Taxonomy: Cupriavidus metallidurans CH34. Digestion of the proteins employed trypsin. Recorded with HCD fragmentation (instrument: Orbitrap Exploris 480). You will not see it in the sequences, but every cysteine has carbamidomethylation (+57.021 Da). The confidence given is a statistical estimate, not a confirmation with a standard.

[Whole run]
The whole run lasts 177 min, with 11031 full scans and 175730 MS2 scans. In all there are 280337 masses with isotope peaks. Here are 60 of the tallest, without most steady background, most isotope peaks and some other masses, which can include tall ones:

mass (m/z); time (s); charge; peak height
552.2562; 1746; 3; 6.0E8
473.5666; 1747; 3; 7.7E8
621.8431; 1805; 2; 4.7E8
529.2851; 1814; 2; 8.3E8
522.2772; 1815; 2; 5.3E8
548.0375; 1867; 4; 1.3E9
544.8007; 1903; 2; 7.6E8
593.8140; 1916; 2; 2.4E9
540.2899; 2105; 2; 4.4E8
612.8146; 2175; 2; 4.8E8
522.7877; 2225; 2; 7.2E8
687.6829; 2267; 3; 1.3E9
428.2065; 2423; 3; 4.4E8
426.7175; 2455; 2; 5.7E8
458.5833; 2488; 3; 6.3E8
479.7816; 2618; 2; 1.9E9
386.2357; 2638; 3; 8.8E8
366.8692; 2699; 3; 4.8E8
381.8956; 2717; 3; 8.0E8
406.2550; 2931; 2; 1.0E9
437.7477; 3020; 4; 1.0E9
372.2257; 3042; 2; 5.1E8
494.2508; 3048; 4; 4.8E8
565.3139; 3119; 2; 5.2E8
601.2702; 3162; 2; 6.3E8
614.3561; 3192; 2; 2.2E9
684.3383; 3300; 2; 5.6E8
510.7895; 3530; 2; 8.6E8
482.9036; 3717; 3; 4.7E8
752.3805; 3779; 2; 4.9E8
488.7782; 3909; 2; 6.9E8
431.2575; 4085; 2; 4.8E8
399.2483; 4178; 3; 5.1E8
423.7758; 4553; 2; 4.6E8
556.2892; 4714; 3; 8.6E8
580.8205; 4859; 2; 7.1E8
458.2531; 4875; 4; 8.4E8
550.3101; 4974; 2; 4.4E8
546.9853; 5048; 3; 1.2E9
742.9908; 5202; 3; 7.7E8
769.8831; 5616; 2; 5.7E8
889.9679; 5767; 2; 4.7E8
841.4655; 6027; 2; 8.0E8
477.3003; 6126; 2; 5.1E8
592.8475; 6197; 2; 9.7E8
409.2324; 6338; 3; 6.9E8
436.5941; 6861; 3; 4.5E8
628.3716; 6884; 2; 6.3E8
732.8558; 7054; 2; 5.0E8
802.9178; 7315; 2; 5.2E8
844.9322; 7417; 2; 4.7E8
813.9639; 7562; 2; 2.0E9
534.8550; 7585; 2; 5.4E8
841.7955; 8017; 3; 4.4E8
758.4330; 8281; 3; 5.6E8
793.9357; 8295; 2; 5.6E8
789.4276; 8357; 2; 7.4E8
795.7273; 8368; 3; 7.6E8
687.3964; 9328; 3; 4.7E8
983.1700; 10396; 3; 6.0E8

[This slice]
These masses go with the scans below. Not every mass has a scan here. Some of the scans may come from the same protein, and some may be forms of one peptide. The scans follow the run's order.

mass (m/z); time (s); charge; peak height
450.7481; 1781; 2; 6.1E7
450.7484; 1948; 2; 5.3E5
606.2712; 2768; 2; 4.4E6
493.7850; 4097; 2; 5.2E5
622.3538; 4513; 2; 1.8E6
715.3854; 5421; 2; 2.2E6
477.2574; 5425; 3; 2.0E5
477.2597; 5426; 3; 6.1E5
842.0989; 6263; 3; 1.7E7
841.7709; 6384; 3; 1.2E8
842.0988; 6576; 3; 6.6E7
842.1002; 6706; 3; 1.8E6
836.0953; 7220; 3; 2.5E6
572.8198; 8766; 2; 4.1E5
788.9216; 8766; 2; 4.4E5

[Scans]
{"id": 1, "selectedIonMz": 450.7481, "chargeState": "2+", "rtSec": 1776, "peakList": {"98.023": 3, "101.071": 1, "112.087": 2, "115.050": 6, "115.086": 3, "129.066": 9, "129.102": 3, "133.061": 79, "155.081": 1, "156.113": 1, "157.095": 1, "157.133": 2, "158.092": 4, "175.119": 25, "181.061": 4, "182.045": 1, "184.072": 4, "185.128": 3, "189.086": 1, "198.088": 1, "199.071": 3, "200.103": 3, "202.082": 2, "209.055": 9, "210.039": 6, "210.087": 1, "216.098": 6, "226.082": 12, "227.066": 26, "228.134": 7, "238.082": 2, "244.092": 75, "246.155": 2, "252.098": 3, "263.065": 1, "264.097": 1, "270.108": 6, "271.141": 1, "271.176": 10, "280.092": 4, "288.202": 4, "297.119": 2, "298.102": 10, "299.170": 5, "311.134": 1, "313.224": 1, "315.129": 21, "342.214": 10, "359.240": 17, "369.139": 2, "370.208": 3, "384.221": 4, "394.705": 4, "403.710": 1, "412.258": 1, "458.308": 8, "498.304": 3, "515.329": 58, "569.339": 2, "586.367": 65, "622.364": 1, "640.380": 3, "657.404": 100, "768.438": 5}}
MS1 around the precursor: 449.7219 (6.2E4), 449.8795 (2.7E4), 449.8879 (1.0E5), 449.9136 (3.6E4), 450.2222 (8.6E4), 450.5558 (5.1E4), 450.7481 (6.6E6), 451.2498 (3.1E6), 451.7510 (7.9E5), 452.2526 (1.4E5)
Likeliest peptide: DQAAGVALR - almost certain
Protein: Alkyl hydroperoxide reductase C (ahpC, Q1LLZ7)
Peaks accounted for:
101.071 → imm(Q)
112.087 → imm(R-17)
129.066 → int AG
129.102 → int GV-28
157.095 → int GV
157.133 → int AL-28
158.092 → y(1)-17
175.119 → y(1)
185.128 → int AL
200.103 → int QA
216.098 → a(2)
226.082 → b(2)-18
227.066 → b(2)-17
228.134 → int AGV
244.092 → b(2)
271.141 → int QAA
271.176 → y(2)-17
288.202 → y(2)
297.119 → b(3)-18
298.102 → b(3)-17
299.170 → int AAGV
315.129 → b(3)
342.214 → y(3)-17
359.240 → y(3)
369.139 → b(4)-17
458.308 → y(4)
498.304 → y(5)-17
515.329 → y(5)
569.339 → y(6)-17
586.367 → y(6)
640.380 → y(7)-17
657.404 → y(7)
768.438 → y(8)-17

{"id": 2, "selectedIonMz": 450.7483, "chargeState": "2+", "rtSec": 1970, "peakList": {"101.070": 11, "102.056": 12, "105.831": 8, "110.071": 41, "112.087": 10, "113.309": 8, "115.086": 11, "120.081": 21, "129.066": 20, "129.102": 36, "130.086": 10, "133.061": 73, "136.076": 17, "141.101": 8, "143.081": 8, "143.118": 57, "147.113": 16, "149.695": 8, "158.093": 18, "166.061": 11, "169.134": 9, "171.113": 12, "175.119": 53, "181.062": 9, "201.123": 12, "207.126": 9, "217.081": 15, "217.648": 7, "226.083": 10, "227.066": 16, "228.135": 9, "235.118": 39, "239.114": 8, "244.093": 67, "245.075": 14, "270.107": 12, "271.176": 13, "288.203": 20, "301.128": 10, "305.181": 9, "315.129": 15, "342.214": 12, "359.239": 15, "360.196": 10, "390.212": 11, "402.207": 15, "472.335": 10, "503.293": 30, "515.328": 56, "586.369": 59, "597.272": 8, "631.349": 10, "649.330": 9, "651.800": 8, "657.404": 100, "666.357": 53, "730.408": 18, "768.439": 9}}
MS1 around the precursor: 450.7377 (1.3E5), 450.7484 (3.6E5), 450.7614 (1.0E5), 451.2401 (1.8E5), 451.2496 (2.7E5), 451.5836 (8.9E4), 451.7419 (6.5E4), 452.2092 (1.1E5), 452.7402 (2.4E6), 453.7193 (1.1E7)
Same precursor as scan 1, but 3 min later. Shared peaks include that scan's b(2), b(3), y(1), y(2), y(3), y(5), y(6) and y(7).
Likeliest peptide: DQAAGVALR - almost certain
Protein: Alkyl hydroperoxide reductase C (ahpC, Q1LLZ7)
Peaks accounted for:
101.070 → imm(Q)
112.087 → imm(R-17)
158.093 → y(1)-17
175.119 → y(1)
226.083 → b(2)-18
227.066 → b(2)-17
228.135 → int AGV
244.093 → b(2)
271.176 → y(2)-17
288.203 → y(2)
315.129 → b(3)
342.214 → y(3)-17
359.239 → y(3)
515.328 → y(5)
586.369 → y(6)
657.404 → y(7)
768.439 → y(8)-17

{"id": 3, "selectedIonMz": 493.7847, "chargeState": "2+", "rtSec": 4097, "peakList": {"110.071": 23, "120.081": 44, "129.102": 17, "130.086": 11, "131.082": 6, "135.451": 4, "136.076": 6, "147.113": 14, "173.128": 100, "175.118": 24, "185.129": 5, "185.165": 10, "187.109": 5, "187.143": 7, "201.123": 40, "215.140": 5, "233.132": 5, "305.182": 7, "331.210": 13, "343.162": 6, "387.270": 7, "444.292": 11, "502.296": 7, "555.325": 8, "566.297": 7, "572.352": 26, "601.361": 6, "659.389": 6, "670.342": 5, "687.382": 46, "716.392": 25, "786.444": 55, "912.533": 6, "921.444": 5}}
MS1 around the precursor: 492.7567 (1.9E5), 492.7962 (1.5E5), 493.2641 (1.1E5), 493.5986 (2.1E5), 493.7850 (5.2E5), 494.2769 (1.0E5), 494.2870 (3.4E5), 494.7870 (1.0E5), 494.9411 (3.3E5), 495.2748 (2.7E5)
Likeliest peptide: SLVDQLGVR - almost certain
Protein: Alkyl hydroperoxide reductase C (ahpC, Q1LLZ7)
Peaks accounted for:
173.128 → a(2)
175.118 → y(1)
201.123 → b(2)
331.210 → y(3)
343.162 → int VDQ
444.292 → y(4)
555.325 → y(5)-17
572.352 → y(5)
670.342 → y(6)-17
687.382 → y(6)
786.444 → y(7)

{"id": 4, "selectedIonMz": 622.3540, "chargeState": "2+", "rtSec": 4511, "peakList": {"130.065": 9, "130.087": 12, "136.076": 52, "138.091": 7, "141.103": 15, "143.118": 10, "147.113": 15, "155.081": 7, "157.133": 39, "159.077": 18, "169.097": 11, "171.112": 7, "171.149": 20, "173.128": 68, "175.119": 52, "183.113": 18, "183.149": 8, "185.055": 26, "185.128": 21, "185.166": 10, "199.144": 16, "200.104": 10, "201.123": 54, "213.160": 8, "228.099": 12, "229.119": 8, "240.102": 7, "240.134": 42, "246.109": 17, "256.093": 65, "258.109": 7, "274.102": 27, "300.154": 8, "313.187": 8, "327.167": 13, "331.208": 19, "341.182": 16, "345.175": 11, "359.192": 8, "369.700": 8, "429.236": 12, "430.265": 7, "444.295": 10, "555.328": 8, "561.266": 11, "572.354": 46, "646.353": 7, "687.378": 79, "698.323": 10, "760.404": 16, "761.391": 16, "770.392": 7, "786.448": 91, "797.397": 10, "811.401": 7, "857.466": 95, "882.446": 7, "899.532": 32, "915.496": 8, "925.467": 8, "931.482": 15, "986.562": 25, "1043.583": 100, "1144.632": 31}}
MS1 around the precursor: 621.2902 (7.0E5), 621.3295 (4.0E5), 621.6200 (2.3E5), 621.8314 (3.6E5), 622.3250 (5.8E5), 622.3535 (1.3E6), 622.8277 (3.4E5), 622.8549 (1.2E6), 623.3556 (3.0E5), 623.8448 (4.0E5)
Relative to scan 3, the neutral mass is about 257.14 Da heavier. Recurring here: scan 3's y(1), y(3), y(4), y(5), y(6) and y(7).
Likeliest peptide: VTGSLVDQLGVR - almost certain
Protein: Alkyl hydroperoxide reductase C (ahpC, Q1LLZ7)
Peaks accounted for:
143.118 → int LG-28
159.077 → int TG
171.112 → int LG
173.128 → a(2)
175.119 → y(1)
183.113 → b(2)-18
185.166 → int LV-28
201.123 → b(2)
213.160 → int LV
228.099 → int TGS-18
240.134 → b(3)-18
246.109 → int TGS
327.167 → b(4)-18
331.208 → y(3)
345.175 → b(4)
359.192 → int TGSL
444.295 → y(4)
555.328 → y(5)-17
572.354 → y(5)
687.378 → y(6)
786.448 → y(7)
899.532 → y(8)
986.562 → y(9)
1043.583 → y(10)
1144.632 → y(11)

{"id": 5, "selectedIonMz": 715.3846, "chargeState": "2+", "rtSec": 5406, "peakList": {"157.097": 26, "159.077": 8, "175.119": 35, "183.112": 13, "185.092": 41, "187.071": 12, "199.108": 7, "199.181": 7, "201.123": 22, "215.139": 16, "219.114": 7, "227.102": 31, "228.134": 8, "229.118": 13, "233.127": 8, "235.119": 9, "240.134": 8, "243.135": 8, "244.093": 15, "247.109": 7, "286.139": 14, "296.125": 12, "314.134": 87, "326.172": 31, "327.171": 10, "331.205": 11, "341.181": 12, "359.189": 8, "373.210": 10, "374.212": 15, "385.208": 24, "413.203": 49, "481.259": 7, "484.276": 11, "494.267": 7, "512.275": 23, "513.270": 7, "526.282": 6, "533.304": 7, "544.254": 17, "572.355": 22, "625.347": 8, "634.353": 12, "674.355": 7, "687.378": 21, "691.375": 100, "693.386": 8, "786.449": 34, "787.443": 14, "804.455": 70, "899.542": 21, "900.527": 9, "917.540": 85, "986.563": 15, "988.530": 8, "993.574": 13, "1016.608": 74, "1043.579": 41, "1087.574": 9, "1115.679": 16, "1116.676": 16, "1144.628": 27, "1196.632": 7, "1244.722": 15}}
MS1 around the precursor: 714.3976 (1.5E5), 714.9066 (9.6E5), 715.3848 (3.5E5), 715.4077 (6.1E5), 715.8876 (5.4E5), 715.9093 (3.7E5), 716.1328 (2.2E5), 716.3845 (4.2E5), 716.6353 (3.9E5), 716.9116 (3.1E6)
Compared with scan 4, this peptide measures about 186.06 Da heavier. Shared peaks include scan 4's y(3), y(5), y(6), y(7), y(8), y(9), y(10) and y(11).
Likeliest peptide: ADVTGSLVDQLGVR - almost certain
Protein: Alkyl hydroperoxide reductase C (ahpC, Q1LLZ7)
Peaks accounted for:
159.077 → a(2)
175.119 → y(1)
187.071 → b(2)
286.139 → b(3)
331.205 → y(3)
359.189 → int TGSL
385.208 → y(7)-17^2
572.355 → y(5)
687.378 → y(6)
786.449 → y(7)
899.542 → y(8)
986.563 → y(9)
1043.579 → y(10)
1144.628 → y(11)

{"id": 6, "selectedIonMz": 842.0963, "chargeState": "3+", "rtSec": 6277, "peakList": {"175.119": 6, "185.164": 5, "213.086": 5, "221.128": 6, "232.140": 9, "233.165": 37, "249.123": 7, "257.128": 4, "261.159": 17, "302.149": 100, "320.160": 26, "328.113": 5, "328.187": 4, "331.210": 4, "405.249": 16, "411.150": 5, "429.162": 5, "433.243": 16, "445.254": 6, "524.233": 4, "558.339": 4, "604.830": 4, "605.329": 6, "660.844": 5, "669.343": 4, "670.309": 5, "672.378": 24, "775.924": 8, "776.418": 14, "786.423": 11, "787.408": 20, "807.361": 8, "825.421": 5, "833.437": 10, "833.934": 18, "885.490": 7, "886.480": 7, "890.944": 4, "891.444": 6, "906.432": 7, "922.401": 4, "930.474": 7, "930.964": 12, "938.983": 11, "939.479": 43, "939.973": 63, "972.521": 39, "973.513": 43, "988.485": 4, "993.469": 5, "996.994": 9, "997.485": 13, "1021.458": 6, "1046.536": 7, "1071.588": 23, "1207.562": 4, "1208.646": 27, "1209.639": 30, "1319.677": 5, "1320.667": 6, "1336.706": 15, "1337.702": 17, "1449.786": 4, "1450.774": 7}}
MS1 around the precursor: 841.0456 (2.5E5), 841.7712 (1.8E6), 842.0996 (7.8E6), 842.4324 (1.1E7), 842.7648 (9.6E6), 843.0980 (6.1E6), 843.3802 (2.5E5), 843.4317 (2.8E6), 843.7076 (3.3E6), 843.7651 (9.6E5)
Likeliest peptide: ATFIVDPDN(deam)TIQHVSVNNLNVGR - about even; or ATFIVDPDNTIQ(deam)HVSVNNLNVGR - about even
Protein: Alkyl hydroperoxide reductase C (ahpC, Q1LLZ7)
Peaks accounted for (first sequence):
175.119 → y(1)
213.086 → int DP
221.128 → int TF-28
232.140 → y(2)
233.165 → int FI-28
249.123 → int TF
261.159 → int FI
302.149 → b(3)-18
320.160 → b(3)
328.113 → int DPD
328.187 → int IVD
331.210 → y(3)
405.249 → a(4)
429.162 → int PDN(deam)T
433.243 → b(4)
445.254 → y(4)
558.339 → y(5)
604.830 → y(11)^2
605.329 → y(11)^2 13C
670.309 → int PDN(deam)TIQ
672.378 → y(6)
775.924 → y(14)^2
786.423 → y(7)
833.437 → y(15)^2
833.934 → y(15)^2 13C
885.490 → y(8)
890.944 → y(16)^2
891.444 → y(16)^2 13C
930.474 → y(17)-18^2
930.964 → y(17)-17^2
939.479 → y(17)^2
939.973 → y(17)^2 13C
972.521 → y(9)
988.485 → y(18)-17^2
996.994 → y(18)^2
1046.536 → y(19)^2
1071.588 → y(10)
1208.646 → y(11)
1209.639 → y(11) 13C
1319.677 → y(12)-17
1336.706 → y(12)
1337.702 → y(12) 13C
1449.786 → y(13)

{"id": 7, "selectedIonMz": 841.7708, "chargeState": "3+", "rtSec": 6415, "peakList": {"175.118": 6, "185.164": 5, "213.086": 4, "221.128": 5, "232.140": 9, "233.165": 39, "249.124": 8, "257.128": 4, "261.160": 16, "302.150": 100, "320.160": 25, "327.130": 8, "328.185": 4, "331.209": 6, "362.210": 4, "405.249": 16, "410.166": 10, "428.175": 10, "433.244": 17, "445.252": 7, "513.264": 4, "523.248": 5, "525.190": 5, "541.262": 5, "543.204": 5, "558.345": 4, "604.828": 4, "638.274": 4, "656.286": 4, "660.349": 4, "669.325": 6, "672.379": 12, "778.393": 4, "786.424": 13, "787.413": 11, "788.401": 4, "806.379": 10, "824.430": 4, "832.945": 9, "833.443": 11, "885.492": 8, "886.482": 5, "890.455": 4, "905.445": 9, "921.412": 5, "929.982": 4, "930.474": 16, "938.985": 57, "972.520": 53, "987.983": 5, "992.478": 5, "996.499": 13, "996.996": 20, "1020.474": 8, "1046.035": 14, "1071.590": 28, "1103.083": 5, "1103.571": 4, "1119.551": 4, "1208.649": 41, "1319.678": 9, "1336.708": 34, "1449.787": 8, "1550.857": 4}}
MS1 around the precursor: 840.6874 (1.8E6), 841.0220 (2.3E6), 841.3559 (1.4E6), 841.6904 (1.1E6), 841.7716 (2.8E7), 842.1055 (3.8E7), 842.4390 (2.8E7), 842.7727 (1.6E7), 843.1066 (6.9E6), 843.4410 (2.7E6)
Likeliest peptide: ATFIVDPDNTIQHVSVNNLNVGR - almost certain
Protein: Alkyl hydroperoxide reductase C (ahpC, Q1LLZ7)
Peaks accounted for:
175.118 → y(1)
213.086 → int DP
221.128 → int TF-28
232.140 → y(2)
233.165 → int FI-28
249.124 → int TF
261.160 → int FI
302.150 → b(3)-18
320.160 → b(3)
327.130 → int PDN
328.185 → int IVD
331.209 → y(3)
362.210 → int TFI
405.249 → a(4)
428.175 → int PDNT
433.244 → b(4)
445.252 → y(4)
541.262 → int PDNTI
604.828 → y(11)^2
660.349 → y(12)-17^2
669.325 → int PDNTIQ
672.379 → y(6)
786.424 → y(7)
824.430 → y(15)-17^2
832.945 → y(15)^2
833.443 → y(15)^2 13C
885.492 → y(8)
890.455 → y(16)^2
929.982 → y(17)-18^2
930.474 → y(17)-17^2
938.985 → y(17)^2
972.520 → y(9)
987.983 → y(18)-17^2
996.499 → y(18)^2
996.996 → y(18)^2 13C
1046.035 → y(19)^2
1071.590 → y(10)
1208.649 → y(11)
1319.678 → y(12)-17
1336.708 → y(12)
1449.787 → y(13)

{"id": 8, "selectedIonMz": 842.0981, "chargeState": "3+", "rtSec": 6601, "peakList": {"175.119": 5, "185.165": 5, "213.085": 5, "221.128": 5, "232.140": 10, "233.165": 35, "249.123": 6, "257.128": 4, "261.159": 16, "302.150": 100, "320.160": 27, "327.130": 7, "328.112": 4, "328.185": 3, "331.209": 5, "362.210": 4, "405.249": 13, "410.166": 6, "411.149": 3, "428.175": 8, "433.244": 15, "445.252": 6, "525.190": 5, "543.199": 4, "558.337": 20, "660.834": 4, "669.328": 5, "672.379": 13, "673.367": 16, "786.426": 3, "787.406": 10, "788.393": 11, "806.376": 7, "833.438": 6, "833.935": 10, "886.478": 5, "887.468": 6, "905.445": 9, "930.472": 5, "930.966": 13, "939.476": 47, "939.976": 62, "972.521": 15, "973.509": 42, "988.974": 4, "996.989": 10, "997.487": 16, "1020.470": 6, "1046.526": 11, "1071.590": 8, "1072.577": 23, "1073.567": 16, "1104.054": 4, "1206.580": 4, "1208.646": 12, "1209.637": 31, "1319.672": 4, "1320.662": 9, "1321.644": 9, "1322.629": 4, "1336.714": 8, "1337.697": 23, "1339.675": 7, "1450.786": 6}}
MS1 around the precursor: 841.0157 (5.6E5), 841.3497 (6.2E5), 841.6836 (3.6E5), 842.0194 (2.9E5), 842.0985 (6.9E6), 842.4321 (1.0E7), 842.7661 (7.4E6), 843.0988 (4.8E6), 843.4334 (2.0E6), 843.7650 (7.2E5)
Against scan 7, this peptide measures about 0.98 Da heavier. The peaks in common include scan 7's b(3), b(4), y(1), y(2), y(3), y(4) and y(6). Shifted by that mass: scan 7's y(7) to 787.406, y(8) to 886.478, y(9) to 973.509, y(10) to 1072.577, y(11) to 1209.637.
Likeliest peptide: ATFIVDPDNTIQHVSVN(deam)NLNVGR - about even; or ATFIVDPDNTIQHVSVNN(deam)LNVGR - about even
Protein: Alkyl hydroperoxide reductase C (ahpC, Q1LLZ7)
Peaks accounted for (first sequence):
175.119 → y(1)
213.085 → int DP
221.128 → int TF-28
232.140 → y(2)
233.165 → int FI-28
249.123 → int TF
261.159 → int FI
302.150 → b(3)-18
320.160 → b(3)
327.130 → int PDN
328.112 → int DPD
328.185 → int IVD
331.209 → y(3)
362.210 → int TFI
405.249 → a(4)
428.175 → int PDNT
433.244 → b(4)
445.252 → y(4)
558.337 → y(5)
660.834 → y(12)-17^2
672.379 → y(6)
787.406 → y(7)
833.438 → y(15)^2
833.935 → y(15)^2 13C
886.478 → y(8)
930.472 → y(17)-18^2
930.966 → y(17)-17^2
939.476 → y(17)^2
939.976 → y(17)^2 13C
973.509 → y(9)
996.989 → y(18)^2
997.487 → y(18)^2 13C
1046.526 → y(19)^2
1072.577 → y(10)
1209.637 → y(11)
1319.672 → y(12)-18
1320.662 → y(12)-17
1337.697 → y(12)
1450.786 → y(13)

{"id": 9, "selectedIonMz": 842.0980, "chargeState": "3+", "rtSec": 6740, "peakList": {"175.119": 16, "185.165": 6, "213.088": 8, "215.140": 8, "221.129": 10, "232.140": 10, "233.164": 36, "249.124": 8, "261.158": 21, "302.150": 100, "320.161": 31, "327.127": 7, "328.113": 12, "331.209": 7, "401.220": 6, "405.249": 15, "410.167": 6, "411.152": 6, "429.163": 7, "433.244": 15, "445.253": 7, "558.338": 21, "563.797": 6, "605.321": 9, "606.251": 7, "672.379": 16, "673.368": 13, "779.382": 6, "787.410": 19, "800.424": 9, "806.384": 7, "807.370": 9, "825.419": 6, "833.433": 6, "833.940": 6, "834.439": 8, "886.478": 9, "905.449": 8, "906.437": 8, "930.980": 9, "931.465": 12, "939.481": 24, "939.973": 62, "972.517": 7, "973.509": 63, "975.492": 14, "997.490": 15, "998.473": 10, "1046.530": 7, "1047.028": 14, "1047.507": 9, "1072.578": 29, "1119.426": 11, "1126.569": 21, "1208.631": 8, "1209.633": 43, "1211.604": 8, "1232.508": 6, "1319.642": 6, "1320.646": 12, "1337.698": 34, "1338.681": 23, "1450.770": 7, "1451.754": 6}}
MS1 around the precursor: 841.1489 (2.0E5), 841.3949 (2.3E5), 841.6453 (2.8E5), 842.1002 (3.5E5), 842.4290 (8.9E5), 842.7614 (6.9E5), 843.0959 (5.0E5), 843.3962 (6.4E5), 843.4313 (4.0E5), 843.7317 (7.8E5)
Relative to scan 7, the neutral mass is about 0.98 Da heavier. Recurring here: that scan's b(3), b(4), y(1), y(2), y(3), y(4) and y(6). Moved by the same mass: that scan's y(7) to 787.410, y(8) to 886.478, y(9) to 973.509, y(10) to 1072.578, y(11) to 1209.633.
Likeliest peptide: ATFIVDPDNTIQHVSVN(deam)NLNVGR - about even; or ATFIVDPDNTIQHVSVNN(deam)LNVGR - less likely
Protein: Alkyl hydroperoxide reductase C (ahpC, Q1LLZ7)
Peaks accounted for (first sequence):
175.119 → y(1)
213.088 → int DP
215.140 → int TI
221.129 → int TF-28
232.140 → y(2)
233.164 → int FI-28
249.124 → int TF
261.158 → int FI
302.150 → b(3)-18
320.161 → b(3)
328.113 → int DPD
331.209 → y(3)
405.249 → a(4)
433.244 → b(4)
445.253 → y(4)
558.338 → y(5)
605.321 → y(11)^2
672.379 → y(6)
787.410 → y(7)
833.433 → y(15)^2
833.940 → y(15)^2 13C
834.439 → y(15)^2 13C2
886.478 → y(8)
939.481 → y(17)^2
973.509 → y(9)
1046.530 → y(19)^2
1047.028 → y(19)^2 13C
1072.578 → y(10)
1209.633 → y(11)
1337.698 → y(12)
1450.770 → y(13)

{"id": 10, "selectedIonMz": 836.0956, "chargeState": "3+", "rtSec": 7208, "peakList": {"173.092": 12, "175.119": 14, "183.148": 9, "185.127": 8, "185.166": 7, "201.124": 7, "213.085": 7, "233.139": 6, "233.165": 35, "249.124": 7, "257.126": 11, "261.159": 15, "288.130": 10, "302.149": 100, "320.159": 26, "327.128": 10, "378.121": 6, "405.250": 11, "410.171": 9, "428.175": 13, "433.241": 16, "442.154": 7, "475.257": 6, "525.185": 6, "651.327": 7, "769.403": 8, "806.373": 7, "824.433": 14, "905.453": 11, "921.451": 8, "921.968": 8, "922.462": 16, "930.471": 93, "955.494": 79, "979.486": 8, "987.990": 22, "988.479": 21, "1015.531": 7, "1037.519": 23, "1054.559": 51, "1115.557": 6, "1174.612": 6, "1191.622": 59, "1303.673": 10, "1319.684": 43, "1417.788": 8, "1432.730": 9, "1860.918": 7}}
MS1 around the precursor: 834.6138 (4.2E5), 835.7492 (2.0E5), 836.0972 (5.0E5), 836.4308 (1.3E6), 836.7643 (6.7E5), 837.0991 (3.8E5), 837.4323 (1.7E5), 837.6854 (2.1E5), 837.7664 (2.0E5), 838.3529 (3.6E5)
Likeliest peptide: ATFIVDPDNTIQHVSVN(-nh3)NLNVGR - less likely; or ATFIVDPDNTIQHVSVNN(-nh3)LNVGR - less likely; or ATFIVDPDNTIQHVSVNNLN(-nh3)VGR - less likely
Protein: Alkyl hydroperoxide reductase C (ahpC, Q1LLZ7), if the peptide is right
Peaks accounted for (first sequence):
173.092 → b(2)
175.119 → y(1)
213.085 → int DP
233.165 → int FI-28
249.124 → int TF
261.159 → int FI
302.149 → b(3)-18
320.159 → b(3)
327.128 → int PDN
405.250 → a(4)
428.175 → int PDNT
433.241 → b(4)
442.154 → int DPDN
475.257 → int FIVD
769.403 → y(7)
824.433 → y(15)^2
921.968 → y(17)-17^2
922.462 → y(17)-17^2 13C
930.471 → y(17)^2
955.494 → y(9)
987.990 → y(18)^2
1037.519 → y(19)^2
1054.559 → y(10)
1191.622 → y(11)
1319.684 → y(12)

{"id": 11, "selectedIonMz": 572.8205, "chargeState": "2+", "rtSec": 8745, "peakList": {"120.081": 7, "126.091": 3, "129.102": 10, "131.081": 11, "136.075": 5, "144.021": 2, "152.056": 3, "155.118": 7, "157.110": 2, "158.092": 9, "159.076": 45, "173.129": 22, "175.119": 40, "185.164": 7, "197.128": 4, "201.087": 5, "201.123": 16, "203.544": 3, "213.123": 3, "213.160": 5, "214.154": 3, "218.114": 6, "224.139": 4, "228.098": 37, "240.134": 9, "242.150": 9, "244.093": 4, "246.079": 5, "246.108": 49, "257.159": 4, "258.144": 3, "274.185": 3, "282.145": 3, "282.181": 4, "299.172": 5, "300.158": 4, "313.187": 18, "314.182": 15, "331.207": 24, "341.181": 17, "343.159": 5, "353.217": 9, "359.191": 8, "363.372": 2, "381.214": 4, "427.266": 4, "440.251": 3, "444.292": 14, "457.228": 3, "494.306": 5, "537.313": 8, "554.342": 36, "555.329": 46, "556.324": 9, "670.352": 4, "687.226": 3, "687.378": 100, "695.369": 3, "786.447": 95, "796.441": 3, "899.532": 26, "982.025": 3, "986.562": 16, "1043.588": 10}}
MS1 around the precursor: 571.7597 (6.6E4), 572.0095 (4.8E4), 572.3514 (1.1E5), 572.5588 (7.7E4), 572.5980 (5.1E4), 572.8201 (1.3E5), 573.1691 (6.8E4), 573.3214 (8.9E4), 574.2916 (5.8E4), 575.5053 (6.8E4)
Compared with scan 4, the neutral mass is about 99.07 Da lighter. Recurring here: that scan's y(1), y(3), y(4), y(6), y(7), y(8), y(9) and y(10). Moved by the same mass: that scan's b(4) to 246.108 (b(3) here).
Likeliest peptide: TGSLVDQLGVR - almost certain
Protein: Alkyl hydroperoxide reductase C (ahpC, Q1LLZ7)
Peaks accounted for:
131.081 → a(2)
158.092 → y(1)-17
159.076 → b(2)
173.129 → int SL-28
175.119 → y(1)
185.164 → int LV-28
201.123 → int SL
213.160 → int LV
214.154 → int QL-28
218.114 → a(3)
228.098 → b(3)-18
240.134 → int GSL-18
242.150 → int QL
244.093 → int DQ
246.108 → b(3)
257.159 → y(2)-17
258.144 → int GSL
274.185 → y(2)
299.172 → int QLG
314.182 → y(3)-17
331.207 → y(3)
341.181 → b(4)-18
343.159 → int VDQ
359.191 → b(4)
427.266 → y(4)-17
440.251 → b(5)-18
444.292 → y(4)
555.329 → y(5)-17
670.352 → y(6)-17
687.378 → y(6)
786.447 → y(7)
899.532 → y(8)
986.562 → y(9)
1043.588 → y(10)

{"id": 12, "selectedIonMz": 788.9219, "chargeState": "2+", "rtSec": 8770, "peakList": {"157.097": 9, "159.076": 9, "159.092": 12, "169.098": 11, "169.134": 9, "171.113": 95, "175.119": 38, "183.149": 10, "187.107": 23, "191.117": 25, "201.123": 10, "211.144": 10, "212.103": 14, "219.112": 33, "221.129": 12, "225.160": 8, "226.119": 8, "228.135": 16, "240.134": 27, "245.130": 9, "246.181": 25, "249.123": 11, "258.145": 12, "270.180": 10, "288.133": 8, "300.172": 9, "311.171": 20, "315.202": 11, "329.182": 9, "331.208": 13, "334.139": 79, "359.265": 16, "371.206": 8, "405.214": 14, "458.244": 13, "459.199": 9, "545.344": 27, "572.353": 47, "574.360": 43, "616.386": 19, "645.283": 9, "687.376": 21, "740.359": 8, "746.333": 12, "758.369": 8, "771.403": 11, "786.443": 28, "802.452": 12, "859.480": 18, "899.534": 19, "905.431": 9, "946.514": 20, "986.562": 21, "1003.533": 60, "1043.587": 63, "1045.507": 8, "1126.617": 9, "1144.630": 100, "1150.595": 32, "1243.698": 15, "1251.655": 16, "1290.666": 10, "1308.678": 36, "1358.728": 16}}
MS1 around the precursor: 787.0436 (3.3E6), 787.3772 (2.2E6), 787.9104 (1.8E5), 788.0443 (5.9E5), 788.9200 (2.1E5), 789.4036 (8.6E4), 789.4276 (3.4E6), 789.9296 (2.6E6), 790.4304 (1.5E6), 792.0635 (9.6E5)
Against scan 5, the neutral mass is about 147.07 Da heavier. Shared peaks include that scan's y(3), y(5), y(6), y(7), y(8), y(9), y(10) and y(11). Moved by the same mass: that scan's b(2) to 334.139 (b(3) here).
Likeliest peptide: FADVTGSLVDQLGVR - almost certain
Protein: Alkyl hydroperoxide reductase C (ahpC, Q1LLZ7)
Peaks accounted for:
175.119 → y(1)
191.117 → a(2)
219.112 → b(2)
240.134 → int VTG-18
258.145 → int VTG
270.180 → int LGV
331.208 → y(3)
334.139 → b(3)
572.353 → y(5)
687.376 → y(6)
786.443 → y(7)
899.534 → y(8)
986.562 → y(9)
1043.587 → y(10)
1126.617 → y(11)-18
1144.630 → y(11)
1243.698 → y(12)
1358.728 → y(13)

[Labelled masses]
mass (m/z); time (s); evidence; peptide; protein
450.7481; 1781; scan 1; DQAAGVALR; ahpC
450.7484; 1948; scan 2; DQAAGVALR; ahpC
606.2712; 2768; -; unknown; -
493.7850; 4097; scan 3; SLVDQLGVR; ahpC
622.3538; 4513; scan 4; VTGSLVDQLGVR; ahpC
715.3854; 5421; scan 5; ADVTGSLVDQLGVR; ahpC
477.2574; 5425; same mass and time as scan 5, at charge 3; ADVTGSLVDQLGVR; ahpC
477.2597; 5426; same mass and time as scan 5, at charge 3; ADVTGSLVDQLGVR; ahpC
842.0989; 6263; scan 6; ATFIVDPDN(deam)TIQHVSVNNLNVGR (site uncertain); ahpC
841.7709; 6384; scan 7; ATFIVDPDNTIQHVSVNNLNVGR; ahpC
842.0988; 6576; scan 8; ATFIVDPDNTIQHVSVN(deam)NLNVGR (site uncertain); ahpC
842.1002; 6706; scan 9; ATFIVDPDNTIQHVSVN(deam)NLNVGR (site uncertain); ahpC
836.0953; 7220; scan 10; ATFIVDPDNTIQHVSVN(-nh3)NLNVGR (only a guess); ahpC, if the peptide is right
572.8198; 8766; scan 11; TGSLVDQLGVR; ahpC
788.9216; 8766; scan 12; FADVTGSLVDQLGVR; ahpC

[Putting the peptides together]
- Scans 1, 2, 3, 4, 5, 6, 7, 8, 9, 11 and 12: 7 peptides of Alkyl hydroperoxide reductase C (ahpC, Q1LLZ7). These scans cover residues 107-153 of its 182 residues. Scan 10 may belong here too.